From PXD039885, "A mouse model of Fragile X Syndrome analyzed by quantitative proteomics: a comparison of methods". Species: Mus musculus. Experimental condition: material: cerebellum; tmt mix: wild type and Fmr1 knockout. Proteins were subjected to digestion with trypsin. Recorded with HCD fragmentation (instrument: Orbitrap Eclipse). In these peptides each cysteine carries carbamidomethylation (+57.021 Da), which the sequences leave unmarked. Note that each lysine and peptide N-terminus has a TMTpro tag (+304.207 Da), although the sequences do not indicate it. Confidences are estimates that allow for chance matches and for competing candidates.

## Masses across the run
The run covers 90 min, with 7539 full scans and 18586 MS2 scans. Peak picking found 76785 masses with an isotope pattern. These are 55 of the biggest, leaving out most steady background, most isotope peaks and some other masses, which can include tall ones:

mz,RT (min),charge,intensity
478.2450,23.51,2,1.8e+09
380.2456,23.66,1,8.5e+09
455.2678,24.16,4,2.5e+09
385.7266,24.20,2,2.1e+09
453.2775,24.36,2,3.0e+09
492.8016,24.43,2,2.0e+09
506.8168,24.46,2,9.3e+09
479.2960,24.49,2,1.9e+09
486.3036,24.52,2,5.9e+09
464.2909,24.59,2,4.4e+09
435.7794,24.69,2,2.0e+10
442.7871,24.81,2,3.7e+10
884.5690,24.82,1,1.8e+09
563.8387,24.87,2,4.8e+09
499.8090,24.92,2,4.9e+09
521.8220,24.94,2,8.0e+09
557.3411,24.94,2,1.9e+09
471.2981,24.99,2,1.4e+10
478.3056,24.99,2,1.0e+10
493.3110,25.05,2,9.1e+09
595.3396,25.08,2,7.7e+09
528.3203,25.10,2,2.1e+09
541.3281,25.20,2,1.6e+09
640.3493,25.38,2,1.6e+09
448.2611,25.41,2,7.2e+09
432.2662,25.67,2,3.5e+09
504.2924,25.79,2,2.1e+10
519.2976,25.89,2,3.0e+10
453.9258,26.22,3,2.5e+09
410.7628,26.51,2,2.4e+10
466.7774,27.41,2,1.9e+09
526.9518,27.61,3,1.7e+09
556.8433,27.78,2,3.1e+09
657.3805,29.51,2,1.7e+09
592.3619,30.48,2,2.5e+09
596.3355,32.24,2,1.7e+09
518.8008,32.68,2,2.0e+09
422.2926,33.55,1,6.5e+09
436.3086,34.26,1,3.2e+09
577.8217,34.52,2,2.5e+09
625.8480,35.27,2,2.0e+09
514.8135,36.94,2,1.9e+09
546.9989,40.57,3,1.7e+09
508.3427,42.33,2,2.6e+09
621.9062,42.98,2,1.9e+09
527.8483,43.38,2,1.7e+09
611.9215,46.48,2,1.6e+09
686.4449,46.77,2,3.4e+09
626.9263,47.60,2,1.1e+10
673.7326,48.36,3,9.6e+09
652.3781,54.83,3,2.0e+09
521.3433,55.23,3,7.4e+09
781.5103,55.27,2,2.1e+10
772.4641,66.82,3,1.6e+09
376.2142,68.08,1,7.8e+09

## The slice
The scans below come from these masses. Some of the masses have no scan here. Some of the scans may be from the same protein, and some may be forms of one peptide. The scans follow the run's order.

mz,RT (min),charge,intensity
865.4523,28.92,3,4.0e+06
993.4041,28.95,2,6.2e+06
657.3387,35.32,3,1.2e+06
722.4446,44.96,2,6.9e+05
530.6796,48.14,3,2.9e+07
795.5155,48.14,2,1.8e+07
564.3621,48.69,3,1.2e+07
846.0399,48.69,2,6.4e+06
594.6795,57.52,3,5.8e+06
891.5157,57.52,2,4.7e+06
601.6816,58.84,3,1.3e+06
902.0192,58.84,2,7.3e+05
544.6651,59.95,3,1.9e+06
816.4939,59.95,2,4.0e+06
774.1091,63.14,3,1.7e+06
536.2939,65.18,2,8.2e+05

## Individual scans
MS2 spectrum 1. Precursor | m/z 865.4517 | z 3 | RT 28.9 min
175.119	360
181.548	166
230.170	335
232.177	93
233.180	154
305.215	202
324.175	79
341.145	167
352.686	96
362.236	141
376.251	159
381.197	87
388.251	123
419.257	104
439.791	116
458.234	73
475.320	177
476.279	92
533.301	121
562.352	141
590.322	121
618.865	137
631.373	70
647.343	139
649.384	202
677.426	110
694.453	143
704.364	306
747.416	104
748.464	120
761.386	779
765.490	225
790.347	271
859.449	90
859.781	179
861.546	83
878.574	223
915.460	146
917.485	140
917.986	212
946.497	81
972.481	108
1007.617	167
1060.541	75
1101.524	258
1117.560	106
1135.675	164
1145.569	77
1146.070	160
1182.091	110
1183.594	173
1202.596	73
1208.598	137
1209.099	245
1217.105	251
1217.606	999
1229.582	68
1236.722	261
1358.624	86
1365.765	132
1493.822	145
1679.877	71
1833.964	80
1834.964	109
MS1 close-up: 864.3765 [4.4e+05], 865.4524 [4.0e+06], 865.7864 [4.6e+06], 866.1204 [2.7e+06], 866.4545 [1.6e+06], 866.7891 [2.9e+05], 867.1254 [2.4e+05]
Assignments: 175.119 = y(1) | 305.215 = cleaved tag | 341.145 = int. PGGE | 362.236 = b(1) | 419.257 = b(2) | 439.791 = y(5)(2+) | 476.279 = b(3) | 533.301 = b(4) | 590.322 = b(5) | 618.865 = y(8)(2+) | 647.343 = b(6) | 677.426 = y(3)-NH3 | 694.453 = y(3) | 704.364 = b(7) | 747.416 = y(10)(2+) | 748.464 = y(4)-NH3 | 761.386 = b(8) | 765.490 = y(4) | 859.449 = precursor-H2O(3+) | 859.781 = precursor-NH3(3+) | 861.546 = y(5)-NH3 | 878.574 = y(5) | 915.460 = b(10) | 917.485 = y(14)(2+) | 917.986 = y(14)(2+) iso1 | 972.481 = b(11) | 1007.617 = y(6) | 1101.524 = b(12) | 1135.675 = y(7) | 1229.582 = b(13) | 1236.722 = y(8) | 1358.624 = b(14) | 1365.765 = y(9) | 1493.822 = y(10) | 1679.877 = y(12) | 1833.964 = y(14) | 1834.964 = y(14) iso1
Proposed peptides:
* GGGGGGGGPGGEQETQELASKR - 0.99
Protein: Transcriptional regulator protein Pur-beta (Purb, O35295)

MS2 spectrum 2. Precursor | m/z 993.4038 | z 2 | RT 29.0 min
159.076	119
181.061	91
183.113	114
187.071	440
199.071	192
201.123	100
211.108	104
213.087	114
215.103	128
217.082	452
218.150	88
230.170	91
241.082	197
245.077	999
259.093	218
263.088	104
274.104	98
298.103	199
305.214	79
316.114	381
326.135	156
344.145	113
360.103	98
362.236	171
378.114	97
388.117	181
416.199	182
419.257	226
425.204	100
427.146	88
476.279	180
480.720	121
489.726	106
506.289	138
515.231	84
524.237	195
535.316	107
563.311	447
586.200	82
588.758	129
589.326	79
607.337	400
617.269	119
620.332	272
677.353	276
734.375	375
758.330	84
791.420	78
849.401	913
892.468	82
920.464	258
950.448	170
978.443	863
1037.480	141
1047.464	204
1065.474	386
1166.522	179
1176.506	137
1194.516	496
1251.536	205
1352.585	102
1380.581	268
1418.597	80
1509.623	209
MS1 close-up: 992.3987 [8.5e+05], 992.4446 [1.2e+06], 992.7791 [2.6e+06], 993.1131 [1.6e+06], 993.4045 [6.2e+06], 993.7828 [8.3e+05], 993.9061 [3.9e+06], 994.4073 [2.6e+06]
Assignments: 159.076 = int. EG-CO | 187.071 = int. EG | 199.071 = int. ES-H2O | 215.103 = int. VD | 217.082 = int. ES | 241.082 = int. EE-H2O | 245.077 = y(2)-H2O | 259.093 = int. EE | 263.088 = y(2) | 274.104 = int. SEG | 298.103 = int. EGE-H2O | 305.214 = cleaved tag | 316.114 = int. EGE | 326.135 = int. EVD-H2O | 344.145 = int. EVD | 360.103 = y(3)-H2O | 362.236 = b(1) | 378.114 = y(3) | 419.257 = b(2) | 476.279 = b(3) | 535.316 = a(4) | 563.311 = b(4) | 620.332 = b(5) | 677.353 = b(6) | 734.375 = b(7) | 849.401 = b(8) | 950.448 = a(9) | 978.443 = b(9) | 1037.480 = a(10) | 1047.464 = b(10)-H2O | 1065.474 = b(10) | 1166.522 = a(11) | 1176.506 = b(11)-H2O | 1194.516 = b(11) | 1251.536 = b(12) | 1352.585 = a(13) | 1380.581 = b(13) | 1509.623 = b(14)
Proposed peptides:
* GGGSGGGDESEGEEVDED - 0.99
Protein: Transcriptional regulator protein Pur-beta (Purb, O35295)

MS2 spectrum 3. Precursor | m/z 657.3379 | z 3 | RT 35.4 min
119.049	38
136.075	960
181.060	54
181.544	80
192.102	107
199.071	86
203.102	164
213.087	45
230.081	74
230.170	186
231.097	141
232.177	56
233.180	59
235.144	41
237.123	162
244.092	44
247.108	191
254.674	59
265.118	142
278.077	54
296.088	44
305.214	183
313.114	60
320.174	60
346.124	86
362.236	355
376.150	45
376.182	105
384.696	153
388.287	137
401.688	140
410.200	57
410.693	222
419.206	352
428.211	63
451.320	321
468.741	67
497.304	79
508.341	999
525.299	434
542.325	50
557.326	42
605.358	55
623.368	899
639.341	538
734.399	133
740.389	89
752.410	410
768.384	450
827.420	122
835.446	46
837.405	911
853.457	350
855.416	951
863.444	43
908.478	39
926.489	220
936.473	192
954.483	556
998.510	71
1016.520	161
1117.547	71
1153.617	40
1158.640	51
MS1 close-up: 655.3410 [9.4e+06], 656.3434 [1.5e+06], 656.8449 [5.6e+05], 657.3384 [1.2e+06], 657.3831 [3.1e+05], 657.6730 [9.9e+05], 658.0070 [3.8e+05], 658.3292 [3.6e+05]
Assignments: 136.075 = immonium Y | 203.102 = int. TE-CO | 213.087 = int. TE-H2O | 231.097 = int. TE | 237.123 = int. YT-CO | 244.092 = int. NE | 247.108 = int. YT-H2O | 254.674 = y(2)(2+) | 265.118 = int. YT | 305.214 = cleaved tag | 346.124 = int. TED | 362.236 = b(1) | 451.320 = y(1) | 497.304 = a(2) | 508.341 = y(2) | 525.299 = b(2) | 605.358 = y(3)-H2O | 623.368 = y(3) | 639.341 = b(3) | 734.399 = y(4)-H2O | 740.389 = a(4) | 752.410 = y(4) | 768.384 = b(4) | 827.420 = a(5) | 835.446 = y(5)-H2O | 837.405 = b(5)-H2O | 853.457 = y(5) | 855.416 = b(5) | 926.489 = a(6) | 936.473 = b(6)-H2O | 954.483 = b(6) | 998.510 = y(6)-H2O | 1016.520 = y(6) | 1117.547 = b(7)
Proposed peptides:
* GYNESVYTEDGK - 0.99
Protein: Mediator of RNA polymerase II transcription subunit 27 (Med27, Q9DB40)

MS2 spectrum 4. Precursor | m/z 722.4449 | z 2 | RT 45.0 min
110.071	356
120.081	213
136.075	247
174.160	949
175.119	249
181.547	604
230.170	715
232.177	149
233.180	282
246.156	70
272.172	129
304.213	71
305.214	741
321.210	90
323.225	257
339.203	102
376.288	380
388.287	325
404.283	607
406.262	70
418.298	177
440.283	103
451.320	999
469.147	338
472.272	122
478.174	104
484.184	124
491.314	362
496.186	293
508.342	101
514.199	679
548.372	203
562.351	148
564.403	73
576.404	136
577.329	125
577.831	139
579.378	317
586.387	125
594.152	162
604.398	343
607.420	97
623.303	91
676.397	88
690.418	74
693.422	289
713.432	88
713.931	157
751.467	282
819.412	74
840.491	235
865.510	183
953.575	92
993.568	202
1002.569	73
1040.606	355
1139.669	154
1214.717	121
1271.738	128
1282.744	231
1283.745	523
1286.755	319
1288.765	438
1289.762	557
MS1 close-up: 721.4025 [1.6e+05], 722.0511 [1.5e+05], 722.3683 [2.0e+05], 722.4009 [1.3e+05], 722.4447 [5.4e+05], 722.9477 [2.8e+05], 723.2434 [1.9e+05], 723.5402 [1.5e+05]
Assignments: 120.081 = immonium F | 305.214 = cleaved tag | 376.288 = a(1) | 404.283 = b(1) | 451.320 = y(1) | 491.314 = b(2) | 562.351 = y(2)-NH3 | 576.404 = a(3) | 579.378 = y(2) | 586.387 = b(3)-H2O | 604.398 = b(3) | 676.397 = y(3)-NH3 | 693.422 = y(3) | 713.432 = precursor-H2O(2+) | 713.931 = precursor-NH3(2+) | 751.467 = b(4) | 840.491 = y(4) | 865.510 = b(5) | 953.575 = y(5) | 993.568 = b(6) | 1040.606 = y(6)
Proposed peptides:
* VSLFNQK - 0.99
Protein: Transmembrane protein 266 (Tmem266, Q8BZB3)

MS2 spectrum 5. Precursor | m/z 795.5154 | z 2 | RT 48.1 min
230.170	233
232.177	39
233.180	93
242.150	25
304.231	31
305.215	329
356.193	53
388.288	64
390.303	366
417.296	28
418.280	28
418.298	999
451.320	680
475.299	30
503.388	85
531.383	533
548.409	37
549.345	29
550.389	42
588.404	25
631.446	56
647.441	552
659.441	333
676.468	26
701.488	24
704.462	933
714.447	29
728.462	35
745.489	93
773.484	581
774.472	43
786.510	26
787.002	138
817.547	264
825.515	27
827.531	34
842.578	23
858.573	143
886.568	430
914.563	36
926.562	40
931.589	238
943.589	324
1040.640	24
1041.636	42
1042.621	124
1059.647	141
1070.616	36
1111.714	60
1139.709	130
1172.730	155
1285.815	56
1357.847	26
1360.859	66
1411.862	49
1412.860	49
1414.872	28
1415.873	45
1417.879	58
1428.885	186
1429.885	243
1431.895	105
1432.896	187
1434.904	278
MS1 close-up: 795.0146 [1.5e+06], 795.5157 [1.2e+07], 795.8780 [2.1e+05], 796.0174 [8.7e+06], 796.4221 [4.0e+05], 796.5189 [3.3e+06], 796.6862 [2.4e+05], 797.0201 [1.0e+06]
Assignments: 242.150 = int. IQ | 305.215 = cleaved tag | 356.193 = int. IQN | 390.303 = a(1) | 418.298 = b(1) | 451.320 = y(1) | 503.388 = a(2) | 531.383 = b(2) | 550.389 = y(2) | 631.446 = a(3) | 647.441 = y(3) | 659.441 = b(3) | 704.462 = y(4) | 745.489 = a(4) | 773.484 = b(4) | 786.510 = precursor-H2O(2+) | 787.002 = precursor-NH3(2+) | 817.547 = y(5) | 858.573 = a(5) | 886.568 = b(5) | 914.563 = y(6)-NH3 | 926.562 = b(6)-NH3 | 931.589 = y(6) | 943.589 = b(6) | 1040.640 = b(7) | 1042.621 = y(7)-NH3 | 1059.647 = y(7) | 1111.714 = a(8) | 1139.709 = b(8) | 1172.730 = y(8)
Proposed peptides:
* LIQNLGPVK - 0.99
Protein: Inositol polyphosphate 1-phosphatase (Inpp1, P49442)

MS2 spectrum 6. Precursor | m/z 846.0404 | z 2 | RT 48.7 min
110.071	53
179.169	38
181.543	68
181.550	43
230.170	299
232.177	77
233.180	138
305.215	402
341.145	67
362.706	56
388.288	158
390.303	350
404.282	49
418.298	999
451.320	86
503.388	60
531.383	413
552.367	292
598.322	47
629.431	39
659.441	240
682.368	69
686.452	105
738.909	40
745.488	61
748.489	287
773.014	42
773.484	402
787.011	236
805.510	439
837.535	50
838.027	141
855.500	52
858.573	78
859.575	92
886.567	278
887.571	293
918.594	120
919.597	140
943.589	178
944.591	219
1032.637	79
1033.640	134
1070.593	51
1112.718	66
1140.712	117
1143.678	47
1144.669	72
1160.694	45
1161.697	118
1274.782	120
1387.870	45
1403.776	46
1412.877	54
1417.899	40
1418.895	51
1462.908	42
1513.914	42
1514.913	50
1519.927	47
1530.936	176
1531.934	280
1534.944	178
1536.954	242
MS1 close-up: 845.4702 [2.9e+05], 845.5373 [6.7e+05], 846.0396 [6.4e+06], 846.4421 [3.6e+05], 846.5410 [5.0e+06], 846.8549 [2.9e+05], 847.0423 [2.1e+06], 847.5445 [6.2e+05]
Against scan 5, this peptide measures about 101.05 Da heavier. Shared peaks include that scan's b(1), b(2), b(3), b(4), b(5) and b(6). Shifted by that mass: scan 5's y(1) to 552.367 (y(2) here), y(3) to 748.489 (y(4) here), y(4) to 805.510 (y(5) here), y(5) to 918.594 (y(6) here), y(6) to 1032.637 (y(7) here).
Assignments: 305.215 = cleaved tag | 390.303 = a(1) | 418.298 = b(1) | 503.388 = a(2) | 531.383 = b(2) | 552.367 = y(2) | 629.431 = int. PVK | 659.441 = b(3) | 686.452 = int. GPVK | 745.488 = a(4) | 748.489 = y(4) | 773.484 = b(4) | 805.510 = y(5) | 858.573 = a(5) | 886.567 = b(5) | 887.571 = b(5) iso1 | 918.594 = y(6) | 919.597 = y(6) iso1 | 943.589 = b(6) | 1032.637 = y(7) | 1143.678 = y(8)-NH3 | 1160.694 = y(8)
Proposed peptides:
* LIQNLGPVKT - 0.99
Protein: Inositol polyphosphate 1-phosphatase (Inpp1, P49442)

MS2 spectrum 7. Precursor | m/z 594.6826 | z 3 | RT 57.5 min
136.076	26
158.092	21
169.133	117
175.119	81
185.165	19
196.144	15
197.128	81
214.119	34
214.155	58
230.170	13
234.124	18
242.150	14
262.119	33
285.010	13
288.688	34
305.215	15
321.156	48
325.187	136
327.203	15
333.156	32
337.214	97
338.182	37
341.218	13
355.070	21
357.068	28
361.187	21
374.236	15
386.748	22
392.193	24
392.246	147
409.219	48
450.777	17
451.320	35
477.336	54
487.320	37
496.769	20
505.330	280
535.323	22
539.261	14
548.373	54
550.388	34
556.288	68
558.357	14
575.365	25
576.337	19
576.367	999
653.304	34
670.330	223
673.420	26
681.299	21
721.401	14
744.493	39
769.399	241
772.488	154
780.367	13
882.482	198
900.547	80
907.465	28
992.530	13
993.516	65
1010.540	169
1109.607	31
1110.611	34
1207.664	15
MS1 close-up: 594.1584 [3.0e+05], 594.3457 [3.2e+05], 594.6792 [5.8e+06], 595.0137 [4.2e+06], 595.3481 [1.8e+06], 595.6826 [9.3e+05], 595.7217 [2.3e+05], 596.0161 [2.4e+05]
Assignments: 136.076 = immonium Y | 158.092 = y(1)-NH3 | 169.133 = int. PV-CO | 175.119 = y(1) | 197.128 = int. PV | 214.119 = int. VN | 214.155 = int. QL-CO | 234.124 = int. NF-CO | 242.150 = int. QL | 262.119 = int. NF | 305.215 = cleaved tag | 321.156 = y(2)-NH3 | 325.187 = int. PVQ | 327.203 = int. LVN | 333.156 = int. NFA | 338.182 = y(2) | 341.218 = int. VQL | 361.187 = int. VNF | 392.193 = y(3)-NH3 | 392.246 = b(1) | 409.219 = y(3) | 477.336 = a(2) | 487.320 = b(2)-H2O | 505.330 = b(2) | 539.261 = y(4)-NH3 | 548.373 = a(3) | 556.288 = y(4) | 558.357 = b(3)-H2O | 576.367 = b(3) | 653.304 = y(5)-NH3 | 670.330 = y(5) | 673.420 = b(4) | 744.493 = a(5) | 769.399 = y(6) | 772.488 = b(5) | 882.482 = y(7) | 900.547 = b(6) | 993.516 = y(8)-NH3 | 1010.540 = y(8) | 1109.607 = y(9) | 1110.611 = y(9) iso1
Proposed peptides:
* SIAPVQLVNFAYR - 0.90
Protein: Transmembrane protein 266 (Tmem266, Q8BZB3)

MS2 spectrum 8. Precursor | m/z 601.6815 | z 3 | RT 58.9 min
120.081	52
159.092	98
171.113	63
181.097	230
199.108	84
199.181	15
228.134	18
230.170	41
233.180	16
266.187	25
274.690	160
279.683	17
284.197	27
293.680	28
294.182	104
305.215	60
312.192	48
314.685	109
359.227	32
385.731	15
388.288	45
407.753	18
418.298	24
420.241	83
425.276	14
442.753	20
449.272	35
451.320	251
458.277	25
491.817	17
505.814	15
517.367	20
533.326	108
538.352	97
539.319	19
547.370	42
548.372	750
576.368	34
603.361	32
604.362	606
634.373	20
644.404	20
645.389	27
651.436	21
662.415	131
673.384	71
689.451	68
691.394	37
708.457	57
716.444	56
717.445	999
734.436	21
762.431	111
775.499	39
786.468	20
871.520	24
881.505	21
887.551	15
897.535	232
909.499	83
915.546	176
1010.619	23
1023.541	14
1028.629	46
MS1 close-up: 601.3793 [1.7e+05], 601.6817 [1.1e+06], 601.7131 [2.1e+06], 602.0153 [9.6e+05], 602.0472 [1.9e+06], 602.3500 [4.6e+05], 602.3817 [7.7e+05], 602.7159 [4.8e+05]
Assignments: 120.081 = immonium F | 159.092 = immonium W | 305.215 = cleaved tag | 418.298 = b(1) | 451.320 = y(1) | 538.352 = y(2) | 634.373 = b(3) | 651.436 = y(3) | 673.384 = b(4)-H2O | 691.394 = b(4) | 708.457 = y(4) | 734.436 = a(5) | 762.431 = b(5) | 881.505 = a(6) | 909.499 = b(6)
Proposed peptides:
* LTDGAFWGLSK - 0.90
* LDTGAFWGLSK - 0.05
Protein: Leucine-rich repeats and immunoglobulin-like domains protein 1 (Lrig1, P70193)

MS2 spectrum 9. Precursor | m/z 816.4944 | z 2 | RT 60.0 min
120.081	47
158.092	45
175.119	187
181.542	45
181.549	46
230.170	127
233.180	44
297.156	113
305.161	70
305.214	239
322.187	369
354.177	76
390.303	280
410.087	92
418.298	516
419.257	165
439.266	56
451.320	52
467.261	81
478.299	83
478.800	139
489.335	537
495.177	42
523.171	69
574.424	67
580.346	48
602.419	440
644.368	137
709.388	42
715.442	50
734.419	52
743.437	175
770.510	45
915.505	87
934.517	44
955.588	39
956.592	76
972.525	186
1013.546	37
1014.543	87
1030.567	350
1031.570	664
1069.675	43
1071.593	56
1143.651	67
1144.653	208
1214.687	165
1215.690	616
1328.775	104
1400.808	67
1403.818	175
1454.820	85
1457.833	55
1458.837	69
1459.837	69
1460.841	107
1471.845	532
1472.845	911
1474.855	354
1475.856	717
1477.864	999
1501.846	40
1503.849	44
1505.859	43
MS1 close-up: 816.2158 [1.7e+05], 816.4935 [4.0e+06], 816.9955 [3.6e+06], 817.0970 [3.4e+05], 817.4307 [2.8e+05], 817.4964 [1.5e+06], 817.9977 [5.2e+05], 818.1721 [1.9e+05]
Assignments: 120.081 = immonium F | 158.092 = y(1)-NH3 | 175.119 = y(1) | 297.156 = int. PAQ | 305.161 = y(2)-NH3 | 305.214 = cleaved tag | 322.187 = y(2) | 354.177 = int. PAQG | 390.303 = a(1) | 418.298 = b(1) | 467.261 = y(8)(2+) | 489.335 = b(2) | 574.424 = a(3) | 580.346 = int. PAQGLI | 602.419 = b(3) | 734.419 = y(6) | 770.510 = b(5) | 915.505 = y(8)-H2O | 955.588 = b(7) | 1013.546 = y(9)-NH3 | 1030.567 = y(9) | 1143.651 = y(10) | 1214.687 = y(11)
Proposed peptides:
* IALPAQGLIEFR - 0.99
Protein: Transcriptional regulator protein Pur-beta (Purb, O35295) (or a close relative)

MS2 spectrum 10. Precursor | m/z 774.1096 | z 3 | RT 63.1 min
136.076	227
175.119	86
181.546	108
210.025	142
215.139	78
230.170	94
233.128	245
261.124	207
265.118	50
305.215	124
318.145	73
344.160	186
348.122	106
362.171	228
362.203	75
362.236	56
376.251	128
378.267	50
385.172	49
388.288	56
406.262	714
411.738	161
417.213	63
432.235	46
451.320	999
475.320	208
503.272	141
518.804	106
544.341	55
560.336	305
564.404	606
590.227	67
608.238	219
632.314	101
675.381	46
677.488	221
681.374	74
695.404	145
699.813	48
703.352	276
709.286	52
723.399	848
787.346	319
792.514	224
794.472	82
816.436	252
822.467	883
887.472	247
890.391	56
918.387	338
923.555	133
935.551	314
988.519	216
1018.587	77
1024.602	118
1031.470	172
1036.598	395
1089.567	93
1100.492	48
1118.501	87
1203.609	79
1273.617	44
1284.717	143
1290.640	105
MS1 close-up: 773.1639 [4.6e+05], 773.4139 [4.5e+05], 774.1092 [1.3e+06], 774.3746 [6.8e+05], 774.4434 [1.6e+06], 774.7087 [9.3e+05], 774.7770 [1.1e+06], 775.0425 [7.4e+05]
Assignments: 136.076 = immonium Y | 215.139 = int. IT | 233.128 = int. PY-CO | 261.124 = int. PY | 265.118 = int. YT | 305.215 = cleaved tag | 318.145 = int. PGY | 344.160 = int. TPY-H2O | 348.122 = int. TMD | 362.171 = int. TPY | 378.267 = a(1) | 406.262 = b(1) | 417.213 = int. PGYV | 451.320 = y(1) | 475.320 = a(2) | 560.336 = b(3) | 564.404 = y(2) | 608.238 = int. PYTMD | 677.488 = y(3) | 695.404 = a(4) | 723.399 = b(4) | 792.514 = y(4) | 794.472 = a(5) | 822.467 = b(5) | 923.555 = y(5) | 935.551 = b(6) | 1018.587 = b(7)-H2O | 1024.602 = y(6) | 1036.598 = b(7) | 1284.717 = y(8)
Proposed peptides:
* TPGYVITPYTMDLLK - 0.99
Protein: Glutamine--tRNA ligase (Qars1, Q8BML9)

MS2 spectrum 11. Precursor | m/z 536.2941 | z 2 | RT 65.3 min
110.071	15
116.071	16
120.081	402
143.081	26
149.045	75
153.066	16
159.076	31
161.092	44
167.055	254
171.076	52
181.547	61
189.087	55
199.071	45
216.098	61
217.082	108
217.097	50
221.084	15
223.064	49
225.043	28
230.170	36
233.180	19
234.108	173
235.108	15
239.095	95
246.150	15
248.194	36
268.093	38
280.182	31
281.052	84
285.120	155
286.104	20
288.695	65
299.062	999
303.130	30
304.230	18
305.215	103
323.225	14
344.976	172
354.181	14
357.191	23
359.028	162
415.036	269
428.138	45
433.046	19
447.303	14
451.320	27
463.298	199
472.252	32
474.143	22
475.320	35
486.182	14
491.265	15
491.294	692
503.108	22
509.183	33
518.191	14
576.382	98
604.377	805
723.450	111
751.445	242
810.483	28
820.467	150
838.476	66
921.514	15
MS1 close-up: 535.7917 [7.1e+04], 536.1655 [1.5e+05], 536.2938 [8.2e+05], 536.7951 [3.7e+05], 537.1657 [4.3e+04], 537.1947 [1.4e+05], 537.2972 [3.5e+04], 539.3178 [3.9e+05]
Assignments: no ion series assigned
Proposed peptides: unassigned

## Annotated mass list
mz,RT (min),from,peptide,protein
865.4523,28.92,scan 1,GGGGGGGGPGGEQETQELASKR,Purb
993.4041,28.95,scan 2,GGGSGGGDESEGEEVDED,Purb
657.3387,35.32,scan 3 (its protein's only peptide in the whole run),GYNESVYTEDGK,Med27 (rests on one peptide)
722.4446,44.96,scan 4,VSLFNQK,Tmem266
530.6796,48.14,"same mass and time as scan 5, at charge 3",LIQNLGPVK,Inpp1
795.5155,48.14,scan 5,LIQNLGPVK,Inpp1
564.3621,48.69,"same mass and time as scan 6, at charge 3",LIQNLGPVKT,Inpp1
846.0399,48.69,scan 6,LIQNLGPVKT,Inpp1
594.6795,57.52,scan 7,SIAPVQLVNFAYR,Tmem266
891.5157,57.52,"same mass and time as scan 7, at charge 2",SIAPVQLVNFAYR,Tmem266
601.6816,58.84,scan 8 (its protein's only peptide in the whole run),LTDGAFWGLSK,Lrig1 (rests on one peptide)
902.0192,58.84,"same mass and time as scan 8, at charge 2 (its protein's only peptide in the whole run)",LTDGAFWGLSK,Lrig1 (rests on one peptide)
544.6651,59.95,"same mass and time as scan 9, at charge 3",IALPAQGLIEFR,Purb (or a close relative)
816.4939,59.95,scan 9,IALPAQGLIEFR,Purb (or a close relative)
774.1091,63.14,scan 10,TPGYVITPYTMDLLK,Qars1
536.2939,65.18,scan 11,no label,-

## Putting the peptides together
- Scans 1, 2 and 9: 3 peptides of Transcriptional regulator protein Pur-beta (Purb, O35295). These scans cover residues 29-50, 184-195 and 307-324 of its 324 residues. 1 of the peptides could also come from a close relative.
- Scans 4 and 7: 2 peptides of Transmembrane protein 266 (Tmem266, Q8BZB3). These scans cover residues 36-48 and 490-496 of its 538 residues.
- Scans 5 and 6: 2 peptides of Inositol polyphosphate 1-phosphatase (Inpp1, P49442). These scans cover residues 385-394 of its 396 residues.